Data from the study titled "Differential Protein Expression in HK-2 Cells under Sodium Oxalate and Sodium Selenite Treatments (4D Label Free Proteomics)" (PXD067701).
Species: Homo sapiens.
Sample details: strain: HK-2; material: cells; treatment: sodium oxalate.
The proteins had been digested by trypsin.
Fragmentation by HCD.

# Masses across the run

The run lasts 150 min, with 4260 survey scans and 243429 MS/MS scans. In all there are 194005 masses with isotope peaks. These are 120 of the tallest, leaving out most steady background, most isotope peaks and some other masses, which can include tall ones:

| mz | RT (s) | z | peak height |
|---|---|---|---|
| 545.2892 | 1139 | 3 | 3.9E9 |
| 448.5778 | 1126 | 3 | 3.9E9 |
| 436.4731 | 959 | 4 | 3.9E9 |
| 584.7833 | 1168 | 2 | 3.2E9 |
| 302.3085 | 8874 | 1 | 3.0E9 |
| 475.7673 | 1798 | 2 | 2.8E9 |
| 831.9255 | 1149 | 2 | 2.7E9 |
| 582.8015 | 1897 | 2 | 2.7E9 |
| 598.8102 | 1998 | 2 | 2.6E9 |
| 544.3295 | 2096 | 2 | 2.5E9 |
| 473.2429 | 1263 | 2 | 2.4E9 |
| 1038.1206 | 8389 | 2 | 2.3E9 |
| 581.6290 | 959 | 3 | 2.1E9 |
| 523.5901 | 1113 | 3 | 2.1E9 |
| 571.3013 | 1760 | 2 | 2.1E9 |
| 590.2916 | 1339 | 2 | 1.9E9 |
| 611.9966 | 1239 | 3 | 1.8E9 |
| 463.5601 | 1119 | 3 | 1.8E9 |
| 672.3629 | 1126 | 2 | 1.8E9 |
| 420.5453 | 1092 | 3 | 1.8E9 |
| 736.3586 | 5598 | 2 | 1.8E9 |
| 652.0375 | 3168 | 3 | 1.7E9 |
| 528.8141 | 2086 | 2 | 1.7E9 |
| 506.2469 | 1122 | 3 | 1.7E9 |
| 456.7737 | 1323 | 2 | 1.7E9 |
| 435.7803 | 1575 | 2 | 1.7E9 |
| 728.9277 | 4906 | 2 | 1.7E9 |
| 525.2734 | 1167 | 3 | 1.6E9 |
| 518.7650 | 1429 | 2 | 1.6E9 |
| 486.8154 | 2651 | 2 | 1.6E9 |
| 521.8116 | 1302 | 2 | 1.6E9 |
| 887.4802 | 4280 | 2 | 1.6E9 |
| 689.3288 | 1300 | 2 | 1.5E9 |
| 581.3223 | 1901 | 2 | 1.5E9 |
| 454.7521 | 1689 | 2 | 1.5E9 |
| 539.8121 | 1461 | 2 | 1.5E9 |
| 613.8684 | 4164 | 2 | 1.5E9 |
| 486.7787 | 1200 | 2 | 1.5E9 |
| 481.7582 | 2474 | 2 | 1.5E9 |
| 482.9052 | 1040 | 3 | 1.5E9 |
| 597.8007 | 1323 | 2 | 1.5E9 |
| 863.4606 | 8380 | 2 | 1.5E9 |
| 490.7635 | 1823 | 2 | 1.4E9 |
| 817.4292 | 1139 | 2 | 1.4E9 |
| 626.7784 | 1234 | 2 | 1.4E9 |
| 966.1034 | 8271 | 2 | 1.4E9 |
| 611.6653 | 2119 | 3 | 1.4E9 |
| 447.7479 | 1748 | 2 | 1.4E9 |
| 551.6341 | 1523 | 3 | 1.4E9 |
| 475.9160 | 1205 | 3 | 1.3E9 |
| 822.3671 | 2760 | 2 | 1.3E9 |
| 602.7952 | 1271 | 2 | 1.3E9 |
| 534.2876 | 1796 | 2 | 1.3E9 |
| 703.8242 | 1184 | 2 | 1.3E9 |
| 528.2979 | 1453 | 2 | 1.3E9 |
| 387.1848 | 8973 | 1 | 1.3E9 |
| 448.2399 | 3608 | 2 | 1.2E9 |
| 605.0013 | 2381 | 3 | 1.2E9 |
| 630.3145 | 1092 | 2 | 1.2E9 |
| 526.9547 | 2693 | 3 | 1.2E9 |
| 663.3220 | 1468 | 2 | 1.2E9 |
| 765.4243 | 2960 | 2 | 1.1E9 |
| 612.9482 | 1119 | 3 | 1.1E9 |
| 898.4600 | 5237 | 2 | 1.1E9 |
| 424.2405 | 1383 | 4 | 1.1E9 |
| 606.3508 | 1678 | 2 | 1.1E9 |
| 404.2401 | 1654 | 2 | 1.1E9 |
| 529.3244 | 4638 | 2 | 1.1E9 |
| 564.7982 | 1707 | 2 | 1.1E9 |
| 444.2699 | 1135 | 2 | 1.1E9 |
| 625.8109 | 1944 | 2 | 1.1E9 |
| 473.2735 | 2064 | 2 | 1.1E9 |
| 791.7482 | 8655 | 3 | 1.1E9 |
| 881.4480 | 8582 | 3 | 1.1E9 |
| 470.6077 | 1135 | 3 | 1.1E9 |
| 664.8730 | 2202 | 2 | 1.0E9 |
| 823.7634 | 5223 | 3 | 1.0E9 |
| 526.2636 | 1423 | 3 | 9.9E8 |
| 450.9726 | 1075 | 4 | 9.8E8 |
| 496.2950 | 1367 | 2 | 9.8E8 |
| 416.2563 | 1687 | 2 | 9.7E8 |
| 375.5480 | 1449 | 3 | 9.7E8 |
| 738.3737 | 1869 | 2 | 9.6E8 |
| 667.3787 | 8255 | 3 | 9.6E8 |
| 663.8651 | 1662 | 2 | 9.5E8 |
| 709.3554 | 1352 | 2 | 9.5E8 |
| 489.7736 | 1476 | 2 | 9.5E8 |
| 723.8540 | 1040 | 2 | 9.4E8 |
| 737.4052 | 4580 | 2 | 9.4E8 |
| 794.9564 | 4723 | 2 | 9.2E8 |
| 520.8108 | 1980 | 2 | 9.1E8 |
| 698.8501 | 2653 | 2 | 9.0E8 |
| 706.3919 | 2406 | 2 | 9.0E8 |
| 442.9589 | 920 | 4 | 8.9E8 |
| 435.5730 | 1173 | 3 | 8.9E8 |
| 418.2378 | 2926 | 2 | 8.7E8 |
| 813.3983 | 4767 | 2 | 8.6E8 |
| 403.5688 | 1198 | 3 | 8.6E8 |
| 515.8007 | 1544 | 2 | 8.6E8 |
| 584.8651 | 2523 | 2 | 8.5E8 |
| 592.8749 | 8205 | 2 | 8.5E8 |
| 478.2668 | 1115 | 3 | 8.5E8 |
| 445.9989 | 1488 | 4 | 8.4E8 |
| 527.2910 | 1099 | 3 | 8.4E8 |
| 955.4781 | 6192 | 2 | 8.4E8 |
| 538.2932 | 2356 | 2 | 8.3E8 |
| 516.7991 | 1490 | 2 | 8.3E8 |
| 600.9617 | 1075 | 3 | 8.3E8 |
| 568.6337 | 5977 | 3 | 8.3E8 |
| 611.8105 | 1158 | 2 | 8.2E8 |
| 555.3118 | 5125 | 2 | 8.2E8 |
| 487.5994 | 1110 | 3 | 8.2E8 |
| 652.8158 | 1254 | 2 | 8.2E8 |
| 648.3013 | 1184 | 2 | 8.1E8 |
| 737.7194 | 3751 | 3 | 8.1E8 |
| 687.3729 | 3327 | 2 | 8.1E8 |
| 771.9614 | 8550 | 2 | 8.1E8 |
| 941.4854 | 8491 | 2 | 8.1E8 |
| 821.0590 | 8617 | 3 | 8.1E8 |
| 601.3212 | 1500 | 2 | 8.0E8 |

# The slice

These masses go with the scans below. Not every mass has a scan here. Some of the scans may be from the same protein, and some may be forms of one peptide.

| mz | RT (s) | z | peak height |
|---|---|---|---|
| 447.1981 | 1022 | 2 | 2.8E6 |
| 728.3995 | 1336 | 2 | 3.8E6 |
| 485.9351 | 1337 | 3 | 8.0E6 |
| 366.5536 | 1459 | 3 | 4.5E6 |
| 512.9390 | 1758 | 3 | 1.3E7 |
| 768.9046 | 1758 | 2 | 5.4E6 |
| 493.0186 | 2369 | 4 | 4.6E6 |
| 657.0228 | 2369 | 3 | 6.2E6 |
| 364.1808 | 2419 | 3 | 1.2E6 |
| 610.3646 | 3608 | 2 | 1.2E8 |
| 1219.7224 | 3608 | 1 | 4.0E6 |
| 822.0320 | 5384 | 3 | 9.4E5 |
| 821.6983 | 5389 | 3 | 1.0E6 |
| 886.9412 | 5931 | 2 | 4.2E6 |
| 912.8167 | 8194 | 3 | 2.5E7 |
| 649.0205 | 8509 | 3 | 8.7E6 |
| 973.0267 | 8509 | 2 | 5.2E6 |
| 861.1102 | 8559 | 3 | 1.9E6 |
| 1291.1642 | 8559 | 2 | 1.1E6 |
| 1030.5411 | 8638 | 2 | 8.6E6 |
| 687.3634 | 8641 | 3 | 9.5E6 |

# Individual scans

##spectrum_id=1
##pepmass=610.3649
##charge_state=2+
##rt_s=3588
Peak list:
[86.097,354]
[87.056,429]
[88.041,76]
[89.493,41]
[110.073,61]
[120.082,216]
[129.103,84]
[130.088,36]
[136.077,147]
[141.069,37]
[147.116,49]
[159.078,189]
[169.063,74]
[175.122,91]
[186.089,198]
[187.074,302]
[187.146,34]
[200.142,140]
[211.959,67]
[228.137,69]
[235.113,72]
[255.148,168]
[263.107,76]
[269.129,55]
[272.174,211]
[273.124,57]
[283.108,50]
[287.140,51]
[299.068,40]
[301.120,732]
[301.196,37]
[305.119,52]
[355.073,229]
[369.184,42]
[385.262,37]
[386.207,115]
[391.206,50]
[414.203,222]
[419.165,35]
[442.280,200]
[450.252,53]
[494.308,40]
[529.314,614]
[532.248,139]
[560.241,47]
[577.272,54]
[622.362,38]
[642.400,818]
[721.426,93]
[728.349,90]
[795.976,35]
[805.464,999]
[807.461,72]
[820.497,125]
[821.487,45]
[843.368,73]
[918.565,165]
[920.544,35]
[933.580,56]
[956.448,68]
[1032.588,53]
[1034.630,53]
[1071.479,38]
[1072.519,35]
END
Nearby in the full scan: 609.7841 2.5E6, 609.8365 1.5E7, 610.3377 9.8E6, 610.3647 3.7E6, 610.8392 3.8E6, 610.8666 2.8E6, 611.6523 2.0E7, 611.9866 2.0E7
Match: GQTLVVQFTVK
Posterior probability: 90%
Source protein: Calreticulin (CALR, P27797)
Fragment annotation: imm. L/I 86.10, imm. F 120.08, y1-H2O 129.10, y1-NH3 130.09, y1 147.12, b2-NH3 169.06, b2 186.09, b3-H2O 269.13, b3 287.14, y4 494.31, y5 622.36, y6 721.43, y7 820.50, y8 933.58, y9 1034.63
Likely also present: DANLYISGLPR/2 at m/z 609.84, with y1 175.12, b2 187.07, y2 272.17, b4 414.20, y4 442.28, y5 529.31, y6 642.40, y7 805.46, y9 1032.59

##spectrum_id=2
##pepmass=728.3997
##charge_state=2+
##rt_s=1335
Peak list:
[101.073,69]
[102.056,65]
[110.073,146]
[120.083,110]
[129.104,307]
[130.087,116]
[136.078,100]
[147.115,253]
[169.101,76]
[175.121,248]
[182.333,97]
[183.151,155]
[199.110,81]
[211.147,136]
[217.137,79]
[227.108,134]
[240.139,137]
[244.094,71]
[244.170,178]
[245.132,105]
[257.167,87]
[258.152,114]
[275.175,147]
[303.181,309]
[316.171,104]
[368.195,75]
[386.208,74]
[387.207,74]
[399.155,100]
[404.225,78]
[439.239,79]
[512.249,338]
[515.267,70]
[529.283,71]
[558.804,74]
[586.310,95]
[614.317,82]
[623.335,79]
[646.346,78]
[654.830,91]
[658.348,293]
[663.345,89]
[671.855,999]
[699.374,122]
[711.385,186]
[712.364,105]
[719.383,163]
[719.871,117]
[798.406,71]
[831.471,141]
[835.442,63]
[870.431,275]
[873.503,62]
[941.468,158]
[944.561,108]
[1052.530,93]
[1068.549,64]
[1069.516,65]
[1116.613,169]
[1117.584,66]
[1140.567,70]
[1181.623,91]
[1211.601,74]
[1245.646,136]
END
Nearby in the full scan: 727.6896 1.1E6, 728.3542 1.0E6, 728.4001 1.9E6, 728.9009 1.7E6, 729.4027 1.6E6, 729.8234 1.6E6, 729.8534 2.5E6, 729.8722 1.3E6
Match: LPEGDLGKEIEQK
Posterior probability: 99%
Source protein: Eukaryotic translation initiation factor 5A-1 (EIF5A, P63241) (or a close relative)
Fragment annotation: imm. Q 101.07, imm. E 102.06, y1-H2O 129.10, y1-NH3 130.09, y1 147.12, a2 183.15, b2 211.15, y2-H2O 257.17, y2-NH3 258.15, y2 275.18, y3-H2O 386.21, internal-PEGD 399.16, y3 404.23, b5 512.25, y10^2 558.80, y11-H2O^2 614.32, y11^2 623.34, y5 646.35, y12-NH3^2 663.35, y12^2 671.86, prec-H2O^2 719.38, y7 831.47, y8 944.56, y10 1116.61, b11 1181.62, y11 1245.65
Likely also present: FPAAQAPDPSETPK/2 at m/z 728.37, with y2 244.17, b2 245.13, b3 316.17, b4 387.21, b5 515.27, b6 586.31, y6 658.35, y8 870.43, y9 941.47, y11 1140.57, y12 1211.60

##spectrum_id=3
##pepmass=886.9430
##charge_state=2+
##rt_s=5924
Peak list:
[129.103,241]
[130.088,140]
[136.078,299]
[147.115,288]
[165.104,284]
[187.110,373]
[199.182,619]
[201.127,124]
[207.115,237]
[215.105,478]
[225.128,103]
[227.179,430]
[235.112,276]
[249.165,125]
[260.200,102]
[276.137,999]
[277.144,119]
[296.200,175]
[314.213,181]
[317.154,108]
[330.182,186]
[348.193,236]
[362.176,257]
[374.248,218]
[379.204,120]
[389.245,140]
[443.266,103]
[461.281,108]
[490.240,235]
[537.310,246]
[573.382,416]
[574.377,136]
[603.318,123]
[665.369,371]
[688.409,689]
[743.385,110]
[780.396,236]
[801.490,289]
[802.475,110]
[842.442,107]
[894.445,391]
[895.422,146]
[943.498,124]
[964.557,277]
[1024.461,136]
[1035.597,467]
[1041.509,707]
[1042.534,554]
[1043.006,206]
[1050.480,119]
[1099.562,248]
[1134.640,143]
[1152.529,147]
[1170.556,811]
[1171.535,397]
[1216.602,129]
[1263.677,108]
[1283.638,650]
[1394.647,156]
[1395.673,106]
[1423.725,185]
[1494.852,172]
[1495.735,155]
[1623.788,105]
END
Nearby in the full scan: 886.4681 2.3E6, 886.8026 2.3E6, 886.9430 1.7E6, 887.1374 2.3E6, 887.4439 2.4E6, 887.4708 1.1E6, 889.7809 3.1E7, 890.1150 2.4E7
Match: DVFQLEFNDGAYNIK
Posterior probability: 99%
Source protein: Fascin (FSCN1, Q16658)
Fragment annotation: y1-H2O 129.10, y1-NH3 130.09, imm. Y 136.08, y1 147.12, a2 187.11, b2 215.11, y2 260.20, b3 362.18, y3 374.25, b4 490.24, y4 537.31, b5 603.32, y6 665.37, y7 780.40, y8 894.45, y9 1041.51, y10-H2O 1152.53, y10 1170.56, y11 1283.64

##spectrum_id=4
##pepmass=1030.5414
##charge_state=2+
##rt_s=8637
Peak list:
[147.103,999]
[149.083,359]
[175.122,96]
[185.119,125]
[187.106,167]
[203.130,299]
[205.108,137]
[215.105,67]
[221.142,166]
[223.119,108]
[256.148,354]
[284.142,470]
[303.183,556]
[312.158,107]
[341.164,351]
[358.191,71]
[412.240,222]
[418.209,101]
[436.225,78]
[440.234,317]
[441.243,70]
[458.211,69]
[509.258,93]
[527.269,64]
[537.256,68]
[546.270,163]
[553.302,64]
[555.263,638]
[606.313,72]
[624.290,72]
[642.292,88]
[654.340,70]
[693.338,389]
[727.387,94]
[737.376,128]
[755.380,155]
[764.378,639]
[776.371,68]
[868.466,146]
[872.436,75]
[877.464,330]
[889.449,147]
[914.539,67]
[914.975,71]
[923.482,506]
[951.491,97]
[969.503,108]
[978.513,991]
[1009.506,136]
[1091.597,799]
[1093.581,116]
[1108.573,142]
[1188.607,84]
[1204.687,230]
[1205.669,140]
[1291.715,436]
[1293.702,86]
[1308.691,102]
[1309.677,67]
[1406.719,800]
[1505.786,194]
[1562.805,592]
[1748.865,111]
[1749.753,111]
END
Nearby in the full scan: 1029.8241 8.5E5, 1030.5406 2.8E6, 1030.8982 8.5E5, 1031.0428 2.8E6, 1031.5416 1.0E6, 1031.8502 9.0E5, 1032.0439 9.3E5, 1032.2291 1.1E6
Match: DVPWGVDSLITLAFQDQR
Posterior probability: 99%
Source protein: Fascin (FSCN1, Q16658)
Fragment annotation: y1 175.12, a2 187.11, b2 215.11, internal-PW-CO 256.15, internal-PW 284.14, y2 303.18, b3 312.16, internal-PWG 341.16, y3 418.21, internal-VPWG 440.23, internal-WGVD 458.21, a5 527.27, b5-H2O 537.26, y4 546.27, b5 555.26, internal-PWGVDS 642.29, b6 654.34, y5 693.34, y6 764.38, y7 877.46, y16-NH3^2 914.98, y16^2 923.48, y8 978.51, y9 1091.60, y10 1204.69, y11 1291.72

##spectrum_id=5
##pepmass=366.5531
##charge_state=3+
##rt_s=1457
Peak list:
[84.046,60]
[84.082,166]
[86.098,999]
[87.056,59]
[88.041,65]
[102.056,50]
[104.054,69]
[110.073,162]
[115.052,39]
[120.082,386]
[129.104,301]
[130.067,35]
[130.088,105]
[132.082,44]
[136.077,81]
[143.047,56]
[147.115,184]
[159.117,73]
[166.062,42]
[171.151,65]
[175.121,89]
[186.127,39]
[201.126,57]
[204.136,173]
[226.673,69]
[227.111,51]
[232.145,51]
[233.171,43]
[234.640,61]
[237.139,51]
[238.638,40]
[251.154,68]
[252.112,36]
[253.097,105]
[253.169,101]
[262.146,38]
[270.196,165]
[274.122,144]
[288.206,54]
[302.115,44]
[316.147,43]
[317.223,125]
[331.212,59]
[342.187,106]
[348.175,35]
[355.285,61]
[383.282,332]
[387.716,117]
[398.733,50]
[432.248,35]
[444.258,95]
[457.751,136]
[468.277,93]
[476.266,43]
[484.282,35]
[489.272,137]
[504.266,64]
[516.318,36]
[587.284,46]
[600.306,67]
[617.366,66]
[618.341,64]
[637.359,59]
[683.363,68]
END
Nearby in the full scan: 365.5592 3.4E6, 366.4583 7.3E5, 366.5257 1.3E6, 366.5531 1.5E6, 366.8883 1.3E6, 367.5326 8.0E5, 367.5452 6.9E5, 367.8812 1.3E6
Match: LRLPEGDLGK
Posterior probability: 99%
Source protein: Eukaryotic translation initiation factor 5A-1 (EIF5A, P63241) (or a close relative)
Fragment annotation: imm. E-H2O 84.05, imm. K-NH3 84.08, imm. L/I 86.10, imm. D 88.04, imm. E 102.06, y1-H2O 129.10, y1-NH3 130.09, y1 147.12, y3^2 159.12, y2-H2O 186.13, y2 204.14, b2-NH3 253.17, b2 270.20, y3 317.22, a3 355.29, b3 383.28, y4 432.25, b9^2 476.27, y5 489.27, y6-H2O 600.31

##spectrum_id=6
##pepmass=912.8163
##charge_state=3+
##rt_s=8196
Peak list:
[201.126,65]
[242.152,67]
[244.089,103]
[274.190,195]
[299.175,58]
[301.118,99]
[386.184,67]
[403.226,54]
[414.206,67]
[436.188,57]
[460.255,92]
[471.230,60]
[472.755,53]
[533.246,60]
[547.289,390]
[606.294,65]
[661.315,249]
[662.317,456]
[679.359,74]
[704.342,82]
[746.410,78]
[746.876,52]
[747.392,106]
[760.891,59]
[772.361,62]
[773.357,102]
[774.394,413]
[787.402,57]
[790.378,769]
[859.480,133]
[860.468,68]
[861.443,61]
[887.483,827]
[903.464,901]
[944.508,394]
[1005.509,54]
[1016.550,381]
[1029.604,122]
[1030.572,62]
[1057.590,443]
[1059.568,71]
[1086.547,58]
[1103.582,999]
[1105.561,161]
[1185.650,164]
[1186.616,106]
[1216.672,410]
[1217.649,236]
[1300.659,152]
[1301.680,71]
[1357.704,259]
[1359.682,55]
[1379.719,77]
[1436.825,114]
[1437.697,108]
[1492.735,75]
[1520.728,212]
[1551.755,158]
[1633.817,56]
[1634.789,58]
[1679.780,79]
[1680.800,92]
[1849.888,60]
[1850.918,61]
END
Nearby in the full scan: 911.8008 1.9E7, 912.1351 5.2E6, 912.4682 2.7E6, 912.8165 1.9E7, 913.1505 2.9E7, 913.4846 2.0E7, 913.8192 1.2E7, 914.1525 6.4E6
Match: RNDFQLIGIQDGYLSLLQDSGEVR
Posterior probability: 99%
Source protein: Eukaryotic translation initiation factor 5A-1 (EIF5A, P63241)
Fragment annotation: internal-LS 201.13, internal-QL 242.15, y2 274.19, internal-GIQ 299.18, internal-QDG 301.12, b3 386.18, y3 403.23, internal-GIQD 414.21, y4 460.26, b8^2 472.76, b4 533.25, y5 547.29, b5 661.32, y6 662.32, b12^2 679.36, b13^2 760.89, y7-H2O 772.36, y7-NH3 773.36, b6 774.39, y7 790.38, b7 887.48, y8 903.46, b8 944.51, y9 1016.55, b9 1057.59, y10-NH3 1086.55, y10 1103.58, b10 1185.65, y11 1216.67, b11 1300.66, b12 1357.70, y12 1379.72, y14 1551.76

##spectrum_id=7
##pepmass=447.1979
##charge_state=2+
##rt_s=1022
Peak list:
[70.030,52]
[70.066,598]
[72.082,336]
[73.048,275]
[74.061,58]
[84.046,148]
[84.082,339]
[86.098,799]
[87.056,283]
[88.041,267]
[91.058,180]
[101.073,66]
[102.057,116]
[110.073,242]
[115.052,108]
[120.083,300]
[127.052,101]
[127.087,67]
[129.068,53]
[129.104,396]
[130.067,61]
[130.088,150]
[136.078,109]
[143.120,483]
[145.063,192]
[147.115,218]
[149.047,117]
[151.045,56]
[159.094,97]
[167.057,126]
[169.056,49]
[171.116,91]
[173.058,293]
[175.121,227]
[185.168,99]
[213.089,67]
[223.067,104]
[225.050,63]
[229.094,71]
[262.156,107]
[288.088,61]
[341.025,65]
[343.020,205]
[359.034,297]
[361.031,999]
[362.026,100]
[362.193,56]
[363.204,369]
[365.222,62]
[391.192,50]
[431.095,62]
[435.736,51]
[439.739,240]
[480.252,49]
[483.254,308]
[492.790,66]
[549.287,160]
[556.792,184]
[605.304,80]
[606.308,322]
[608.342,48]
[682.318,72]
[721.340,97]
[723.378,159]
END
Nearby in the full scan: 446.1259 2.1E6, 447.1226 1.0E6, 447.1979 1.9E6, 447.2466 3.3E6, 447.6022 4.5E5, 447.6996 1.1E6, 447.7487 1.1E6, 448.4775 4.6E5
Match: DGDGWTSR
Posterior probability: 99%
Source protein: Calreticulin (CALR, P27797)
Fragment annotation: imm. T 74.06, a1 88.04, a2 145.06, imm. W 159.09, b2 173.06, y1 175.12, y2 262.16, b3 288.09, y3 363.20, y4 549.29, y5 606.31, y6 721.34

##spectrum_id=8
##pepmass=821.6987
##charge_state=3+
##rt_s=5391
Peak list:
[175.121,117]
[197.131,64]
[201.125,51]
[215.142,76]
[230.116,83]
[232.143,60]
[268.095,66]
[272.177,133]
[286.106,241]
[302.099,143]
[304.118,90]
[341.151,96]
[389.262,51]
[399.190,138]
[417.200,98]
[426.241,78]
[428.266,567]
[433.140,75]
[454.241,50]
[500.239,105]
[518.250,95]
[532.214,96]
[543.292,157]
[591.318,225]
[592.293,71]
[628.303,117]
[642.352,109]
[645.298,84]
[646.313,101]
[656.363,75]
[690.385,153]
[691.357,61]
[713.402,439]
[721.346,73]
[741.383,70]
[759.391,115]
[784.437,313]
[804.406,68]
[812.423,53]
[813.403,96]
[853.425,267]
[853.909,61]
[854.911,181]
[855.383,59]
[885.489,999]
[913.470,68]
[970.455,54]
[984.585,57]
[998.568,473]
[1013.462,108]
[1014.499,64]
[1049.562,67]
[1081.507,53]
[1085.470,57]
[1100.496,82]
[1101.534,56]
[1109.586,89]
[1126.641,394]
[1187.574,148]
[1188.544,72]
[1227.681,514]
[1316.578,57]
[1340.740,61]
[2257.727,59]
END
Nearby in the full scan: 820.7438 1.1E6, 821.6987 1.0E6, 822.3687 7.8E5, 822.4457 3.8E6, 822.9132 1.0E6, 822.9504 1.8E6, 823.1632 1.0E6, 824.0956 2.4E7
Match: DGEMVLLDGGC[Carbamidomethyl]ESSC[Carbamidomethyl]YVSDITR
Posterior probability: 99%
Source protein: Xaa-Pro aminopeptidase 3 (XPNPEP3, Q9NQH7)
Fragment annotation: y1 175.12, b3 302.10, b4 433.14, b5 532.21, y5 591.32, b6 645.30, y6 690.39, y7 853.43, b8-H2O 855.38, y8 1013.46, y9 1100.50, y11 1316.58

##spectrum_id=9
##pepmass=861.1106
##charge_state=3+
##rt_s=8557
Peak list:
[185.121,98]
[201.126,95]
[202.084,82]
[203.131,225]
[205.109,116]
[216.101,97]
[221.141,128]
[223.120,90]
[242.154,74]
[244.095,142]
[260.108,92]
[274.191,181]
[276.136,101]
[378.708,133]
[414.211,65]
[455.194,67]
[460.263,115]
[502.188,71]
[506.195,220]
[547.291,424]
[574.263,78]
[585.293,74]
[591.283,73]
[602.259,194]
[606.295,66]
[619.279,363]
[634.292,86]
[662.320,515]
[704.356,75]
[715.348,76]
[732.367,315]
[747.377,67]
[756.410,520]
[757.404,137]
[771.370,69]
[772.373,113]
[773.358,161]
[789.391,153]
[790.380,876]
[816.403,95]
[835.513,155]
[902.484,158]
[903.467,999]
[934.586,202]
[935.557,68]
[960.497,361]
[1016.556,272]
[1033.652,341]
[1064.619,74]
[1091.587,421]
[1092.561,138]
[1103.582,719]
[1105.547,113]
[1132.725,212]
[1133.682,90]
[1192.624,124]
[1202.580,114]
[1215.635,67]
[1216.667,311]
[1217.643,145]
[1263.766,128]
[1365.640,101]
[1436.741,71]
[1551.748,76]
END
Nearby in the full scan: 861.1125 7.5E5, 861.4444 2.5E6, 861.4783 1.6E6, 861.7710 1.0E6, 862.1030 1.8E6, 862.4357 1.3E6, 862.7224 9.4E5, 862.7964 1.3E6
Compared with scan 6, this peptide measures about 155.12 Da lighter. The peaks in common include scan 6's y4, y5, y6, y7, y8, y9, y10 and y11. Shifted by that mass: that scan's b5 to 506.20 (b4 here), b6 to 619.28 (b5 here), b7 to 732.37 (b6 here), b8 to 789.39 (b7 here), b9 to 902.48 (b8 here).
Match: N[Deamidated]DFQLIGIQDGYLSLLQDSGEVR
Posterior probability: 85%
Could also be: NDFQ[Deamidated]LIGIQDGYLSLLQDSGEVR, probability 10%
Too few site-determining ions to place the modification firmly.
Source protein: Eukaryotic translation initiation factor 5A-1 (EIF5A, P63241)
Fragment annotation (top candidate): internal-LS 201.13, internal-QD-CO 216.10, internal-QL 242.15, internal-QD 244.10, y2 274.19, internal-FQ 276.14, y4 460.26, b4 506.20, y5 547.29, a5 591.28, b5-NH3 602.26, b5 619.28, y6 662.32, b6-NH3 715.35, b6 732.37, b7-H2O 771.37, y7-H2O 772.37, y7-NH3 773.36, b7 789.39, y7 790.38, b8 902.48, y8 903.47, y9 1016.56, y10 1103.58, b11 1202.58, y11 1216.67, b12 1365.64, y13 1436.74

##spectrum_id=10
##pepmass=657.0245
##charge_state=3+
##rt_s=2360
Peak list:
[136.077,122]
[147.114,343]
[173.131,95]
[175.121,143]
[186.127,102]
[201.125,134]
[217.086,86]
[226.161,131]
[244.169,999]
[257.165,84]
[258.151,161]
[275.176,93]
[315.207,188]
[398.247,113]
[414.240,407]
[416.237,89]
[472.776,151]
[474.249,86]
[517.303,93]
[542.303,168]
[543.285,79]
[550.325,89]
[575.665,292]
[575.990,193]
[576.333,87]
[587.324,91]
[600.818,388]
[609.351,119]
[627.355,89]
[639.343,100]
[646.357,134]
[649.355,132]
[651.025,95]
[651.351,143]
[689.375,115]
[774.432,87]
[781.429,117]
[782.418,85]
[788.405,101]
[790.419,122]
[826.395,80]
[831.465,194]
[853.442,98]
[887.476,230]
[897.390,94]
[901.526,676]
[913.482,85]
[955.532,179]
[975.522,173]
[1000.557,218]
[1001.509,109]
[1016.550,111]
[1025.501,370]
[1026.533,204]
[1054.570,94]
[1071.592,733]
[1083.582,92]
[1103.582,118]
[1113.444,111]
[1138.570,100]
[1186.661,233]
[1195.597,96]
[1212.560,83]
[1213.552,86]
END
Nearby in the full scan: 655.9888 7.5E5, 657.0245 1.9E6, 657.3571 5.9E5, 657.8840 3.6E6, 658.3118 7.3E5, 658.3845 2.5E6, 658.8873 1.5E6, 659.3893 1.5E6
Against scan 2, this peptide measures about 513.27 Da heavier. Shared peaks include scan 2's y1, y2, y5 and y7. Shifted by that mass: scan 2's b5 to 1025.50 (b9 here).
Match: EDLRLPEGDLGKEIEQK
Posterior probability: 99%
Source protein: Eukaryotic translation initiation factor 5A-1 (EIF5A, P63241) (or a close relative)
Fragment annotation: y1 147.11, a2 217.09, y2-H2O 257.17, y2-NH3 258.15, y2 275.18, y7^2 416.24, y8^2 472.78, y4 517.30, y15^3 575.67, b5-H2O 609.35, b5 627.36, y5 646.36, prec-H2O^3 651.03, prec-NH3^3 651.35, y6 774.43, y7 831.47, b7 853.44, b9 1025.50, b10 1138.57, b11 1195.60

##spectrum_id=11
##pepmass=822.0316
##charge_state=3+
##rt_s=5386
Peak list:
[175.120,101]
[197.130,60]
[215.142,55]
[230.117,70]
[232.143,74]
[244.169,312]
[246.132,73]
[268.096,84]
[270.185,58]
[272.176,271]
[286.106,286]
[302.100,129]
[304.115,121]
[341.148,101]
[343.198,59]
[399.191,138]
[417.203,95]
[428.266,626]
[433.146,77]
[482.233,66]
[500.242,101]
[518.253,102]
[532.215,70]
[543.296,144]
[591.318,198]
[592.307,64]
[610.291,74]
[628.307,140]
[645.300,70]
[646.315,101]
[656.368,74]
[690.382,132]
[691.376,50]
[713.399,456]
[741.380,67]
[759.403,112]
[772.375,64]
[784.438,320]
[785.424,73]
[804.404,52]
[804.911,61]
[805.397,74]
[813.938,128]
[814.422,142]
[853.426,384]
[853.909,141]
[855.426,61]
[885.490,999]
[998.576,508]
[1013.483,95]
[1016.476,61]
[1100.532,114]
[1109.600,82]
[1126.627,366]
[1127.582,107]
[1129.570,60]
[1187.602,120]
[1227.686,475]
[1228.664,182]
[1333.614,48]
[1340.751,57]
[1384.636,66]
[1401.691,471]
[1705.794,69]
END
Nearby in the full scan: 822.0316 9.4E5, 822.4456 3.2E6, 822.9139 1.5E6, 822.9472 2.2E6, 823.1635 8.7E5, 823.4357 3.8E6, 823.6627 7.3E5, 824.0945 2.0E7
Match: DGEMVLLDGGC[Carbamidomethyl]ESSC[Carbamidomethyl]YVSDITR as its M+1 isotope
Posterior probability: 90%
Source protein: Xaa-Pro aminopeptidase 3 (XPNPEP3, Q9NQH7)
Fragment annotation: y1 175.12, b3 302.10, b4 433.15, b5 532.22, y5 591.32, b6 645.30, y6 690.38, y7 853.43, y8 1013.48, y9 1100.53

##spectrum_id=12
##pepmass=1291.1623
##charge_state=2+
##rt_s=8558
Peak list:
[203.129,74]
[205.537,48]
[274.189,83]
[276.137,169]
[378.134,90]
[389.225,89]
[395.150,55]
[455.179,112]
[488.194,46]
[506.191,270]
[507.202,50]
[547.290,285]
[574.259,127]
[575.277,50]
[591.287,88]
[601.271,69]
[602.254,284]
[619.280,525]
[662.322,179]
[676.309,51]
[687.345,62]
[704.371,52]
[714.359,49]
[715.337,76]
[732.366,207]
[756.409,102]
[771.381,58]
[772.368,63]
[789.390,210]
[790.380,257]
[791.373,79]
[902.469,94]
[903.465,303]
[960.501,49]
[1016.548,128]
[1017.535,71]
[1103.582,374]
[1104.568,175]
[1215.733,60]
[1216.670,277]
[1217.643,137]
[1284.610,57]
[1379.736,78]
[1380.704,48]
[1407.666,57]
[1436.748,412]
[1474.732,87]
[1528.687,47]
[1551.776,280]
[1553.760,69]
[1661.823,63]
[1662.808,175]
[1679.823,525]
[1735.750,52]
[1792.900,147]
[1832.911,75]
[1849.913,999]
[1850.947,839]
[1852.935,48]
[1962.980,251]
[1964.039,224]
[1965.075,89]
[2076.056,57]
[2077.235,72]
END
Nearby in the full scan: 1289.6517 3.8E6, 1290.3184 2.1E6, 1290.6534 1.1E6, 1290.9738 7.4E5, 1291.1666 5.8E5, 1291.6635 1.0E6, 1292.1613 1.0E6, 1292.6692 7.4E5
Same neutral mass as scan 9, in a different charge state and at about the same time. Shared peaks include scan 9's y5, y6, y7, y8, y9, y10, y11 and y13.
Match: N[Deamidated]DFQLIGIQDGYLSLLQDSGEVR
Posterior probability: 98%
Source protein: Eukaryotic translation initiation factor 5A-1 (EIF5A, P63241)
Fragment annotation: y2 274.19, internal-FQ 276.14, b3 378.13, internal-FQL 389.23, b4 506.19, y5 547.29, a5 591.29, b5-H2O 601.27, b5-NH3 602.25, b5 619.28, y6 662.32, a6 704.37, b6-H2O 714.36, b6-NH3 715.34, b6 732.37, b7-H2O 771.38, y7-H2O 772.37, b7 789.39, y7 790.38, b8 902.47, y8 903.47, y9 1016.55, y10 1103.58, y11 1216.67, y12 1379.74, y13 1436.75, y14 1551.78, b15-NH3 1661.82, y15-NH3 1662.81, y15 1679.82, y16 1792.90, y17-NH3 1832.91, y17 1849.91

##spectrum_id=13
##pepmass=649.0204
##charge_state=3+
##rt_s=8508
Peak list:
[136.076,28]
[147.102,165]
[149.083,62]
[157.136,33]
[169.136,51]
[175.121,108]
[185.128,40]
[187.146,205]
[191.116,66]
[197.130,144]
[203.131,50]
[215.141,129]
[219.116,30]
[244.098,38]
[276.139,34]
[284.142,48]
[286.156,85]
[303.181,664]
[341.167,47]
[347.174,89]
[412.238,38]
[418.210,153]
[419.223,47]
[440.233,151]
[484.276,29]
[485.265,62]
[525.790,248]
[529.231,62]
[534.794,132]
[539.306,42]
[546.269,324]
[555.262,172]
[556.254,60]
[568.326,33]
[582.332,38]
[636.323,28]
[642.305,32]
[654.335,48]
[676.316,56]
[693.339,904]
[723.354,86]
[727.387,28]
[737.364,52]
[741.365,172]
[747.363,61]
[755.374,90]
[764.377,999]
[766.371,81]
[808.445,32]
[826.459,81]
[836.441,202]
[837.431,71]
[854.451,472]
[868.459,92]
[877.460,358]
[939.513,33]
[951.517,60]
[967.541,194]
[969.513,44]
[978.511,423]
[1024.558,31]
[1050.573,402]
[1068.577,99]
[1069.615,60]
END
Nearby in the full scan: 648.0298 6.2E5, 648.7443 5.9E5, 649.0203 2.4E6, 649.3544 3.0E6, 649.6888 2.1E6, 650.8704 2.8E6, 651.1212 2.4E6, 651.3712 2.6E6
Against scan 4, the neutral mass is about 115.03 Da lighter. Shared peaks include scan 4's y1, y2, y3, y4, y5, y6, y7 and y8. Shifted by that mass: that scan's b3 to 197.13 (b2 here), b5 to 440.23 (b4 here), b6 to 539.31 (b5 here).
Match: VPWGVDSLITLAFQDQR
Posterior probability: 98%
Source protein: Fascin (FSCN1, Q16658)
Fragment annotation: a2 169.14, y1 175.12, internal-IT-CO 187.15, b2 197.13, internal-IT 215.14, internal-AF 219.12, internal-FQ 276.14, internal-PW 284.14, y2-NH3 286.16, y2 303.18, internal-PWG 341.17, y5^2 347.17, a4 412.24, y3 418.21, b4 440.23, b5 539.31, y4 546.27, internal-PWGVD 555.26, b6-H2O 636.32, b6 654.34, y5-NH3 676.32, y5 693.34, b7-H2O 723.35, b7 741.37, y6 764.38, a8 826.46, b8-H2O 836.44, b8 854.45, y7 877.46, b9 967.54, y8 978.51, b10-H2O 1050.57, b10 1068.58

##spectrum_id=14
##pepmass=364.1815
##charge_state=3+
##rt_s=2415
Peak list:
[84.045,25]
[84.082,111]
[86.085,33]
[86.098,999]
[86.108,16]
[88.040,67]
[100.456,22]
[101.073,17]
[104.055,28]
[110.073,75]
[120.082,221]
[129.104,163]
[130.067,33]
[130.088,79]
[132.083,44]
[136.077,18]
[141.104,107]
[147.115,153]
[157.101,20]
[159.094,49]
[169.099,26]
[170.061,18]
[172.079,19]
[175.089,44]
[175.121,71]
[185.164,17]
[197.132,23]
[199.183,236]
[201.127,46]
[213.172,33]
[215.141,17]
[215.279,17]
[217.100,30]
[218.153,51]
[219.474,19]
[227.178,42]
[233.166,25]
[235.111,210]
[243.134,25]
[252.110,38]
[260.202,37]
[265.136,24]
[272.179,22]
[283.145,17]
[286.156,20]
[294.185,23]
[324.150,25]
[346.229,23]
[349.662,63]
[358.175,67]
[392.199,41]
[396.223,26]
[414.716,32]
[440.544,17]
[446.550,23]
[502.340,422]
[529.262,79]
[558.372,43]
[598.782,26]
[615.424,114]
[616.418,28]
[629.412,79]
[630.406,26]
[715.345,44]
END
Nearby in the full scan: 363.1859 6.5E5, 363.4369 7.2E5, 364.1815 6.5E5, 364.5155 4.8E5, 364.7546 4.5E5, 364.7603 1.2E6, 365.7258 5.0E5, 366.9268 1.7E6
Match: DFLWHNMK
Posterior probability: 99%
Source protein: Transducin beta-like protein 3 (TBL3, Q12788)
Fragment annotation: imm. K-NH3 84.08, imm. L/I 86.10, a1 88.04, imm. M 104.06, imm. H 110.07, imm. F 120.08, y1-H2O 129.10, y1-NH3 130.09, y1 147.12, imm. W 159.09, a2 235.11, internal-HN 252.11, y4^2 265.14, internal-WH 324.15, y5-NH3^2 349.66, y5^2 358.18, y3 392.20, y6^2 414.72, y4 529.26, y5 715.35

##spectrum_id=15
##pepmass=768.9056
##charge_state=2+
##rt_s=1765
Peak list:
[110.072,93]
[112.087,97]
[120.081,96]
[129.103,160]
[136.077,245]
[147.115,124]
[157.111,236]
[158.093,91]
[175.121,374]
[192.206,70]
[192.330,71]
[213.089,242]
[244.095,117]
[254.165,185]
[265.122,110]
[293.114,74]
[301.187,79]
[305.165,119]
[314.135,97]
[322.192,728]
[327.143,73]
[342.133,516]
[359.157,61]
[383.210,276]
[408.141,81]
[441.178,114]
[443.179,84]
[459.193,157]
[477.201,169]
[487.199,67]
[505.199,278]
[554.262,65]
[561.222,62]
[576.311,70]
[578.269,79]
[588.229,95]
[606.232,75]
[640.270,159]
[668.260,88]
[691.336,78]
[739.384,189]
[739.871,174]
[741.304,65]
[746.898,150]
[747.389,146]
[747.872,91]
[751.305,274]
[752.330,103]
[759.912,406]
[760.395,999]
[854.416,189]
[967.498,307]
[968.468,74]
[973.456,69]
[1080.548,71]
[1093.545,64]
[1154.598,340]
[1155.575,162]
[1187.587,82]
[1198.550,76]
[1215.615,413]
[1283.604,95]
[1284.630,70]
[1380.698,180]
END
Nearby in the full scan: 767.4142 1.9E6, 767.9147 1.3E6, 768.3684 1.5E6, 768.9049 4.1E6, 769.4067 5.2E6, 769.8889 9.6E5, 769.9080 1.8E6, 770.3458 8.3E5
Match: RPEPATGYTLEFR
Posterior probability: 99%
Source protein: Fascin (FSCN1, Q16658)
Fragment annotation: imm. R-NH3 112.09, imm. F 120.08, imm. Y 136.08, y1-H2O 157.11, y1-NH3 158.09, y1 175.12, b2 254.17, internal-YT 265.12, y2-NH3 305.17, y2 322.19, b3 383.21, prec-NH3^2 760.40, y10 1154.60, b11 1215.62, y12 1380.70

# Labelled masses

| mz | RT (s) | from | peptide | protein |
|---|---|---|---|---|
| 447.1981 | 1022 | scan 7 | DGDGWTSR | CALR |
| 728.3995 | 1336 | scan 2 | LPEGDLGKEIEQK | EIF5A (or a close relative) |
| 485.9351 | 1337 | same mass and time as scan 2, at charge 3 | LPEGDLGKEIEQK | EIF5A (or a close relative) |
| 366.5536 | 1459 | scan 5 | LRLPEGDLGK | EIF5A (or a close relative) |
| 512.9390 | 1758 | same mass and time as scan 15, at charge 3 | RPEPATGYTLEFR | FSCN1 |
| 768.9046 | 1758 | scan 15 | RPEPATGYTLEFR | FSCN1 |
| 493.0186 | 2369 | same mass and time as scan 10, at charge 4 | EDLRLPEGDLGKEIEQK | EIF5A (or a close relative) |
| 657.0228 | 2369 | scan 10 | EDLRLPEGDLGKEIEQK | EIF5A (or a close relative) |
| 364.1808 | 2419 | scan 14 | DFLWHNMK | TBL3 |
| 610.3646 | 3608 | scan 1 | GQTLVVQFTVK | CALR |
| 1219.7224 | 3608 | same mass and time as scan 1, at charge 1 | GQTLVVQFTVK | CALR |
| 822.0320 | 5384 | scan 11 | DGEMVLLDGGC[Carbamidomethyl]ESSC[Carbamidomethyl]YVSDITR as its M+1 isotope | XPNPEP3 |
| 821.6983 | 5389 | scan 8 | DGEMVLLDGGC[Carbamidomethyl]ESSC[Carbamidomethyl]YVSDITR | XPNPEP3 |
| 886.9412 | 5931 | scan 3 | DVFQLEFNDGAYNIK | FSCN1 |
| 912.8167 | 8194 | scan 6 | RNDFQLIGIQDGYLSLLQDSGEVR | EIF5A |
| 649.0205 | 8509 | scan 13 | VPWGVDSLITLAFQDQR | FSCN1 |
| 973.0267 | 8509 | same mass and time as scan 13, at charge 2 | VPWGVDSLITLAFQDQR | FSCN1 |
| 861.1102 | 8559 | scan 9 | N[Deamidated]DFQLIGIQDGYLSLLQDSGEVR (site uncertain) | EIF5A |
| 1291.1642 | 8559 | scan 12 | N[Deamidated]DFQLIGIQDGYLSLLQDSGEVR | EIF5A |
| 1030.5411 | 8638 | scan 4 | DVPWGVDSLITLAFQDQR | FSCN1 |
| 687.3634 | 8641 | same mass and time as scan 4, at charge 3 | DVPWGVDSLITLAFQDQR | FSCN1 |

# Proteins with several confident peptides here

- Scans 1 and 7: 2 peptides of Calreticulin (CALR, P27797). These scans cover residues 29-36 and 88-98 of its 417 residues.
- Scans 2, 5, 6, 9, 10 and 12: 5 peptides of Eukaryotic translation initiation factor 5A-1 (EIF5A, P63241). These scans cover residues 86-126 of its 154 residues. 3 of the peptides could also come from a close relative.
- Scans 3, 4, 13 and 15: 4 peptides of Fascin (FSCN1, Q16658). These scans cover residues 168-185, 205-217 and 412-426 of its 493 residues.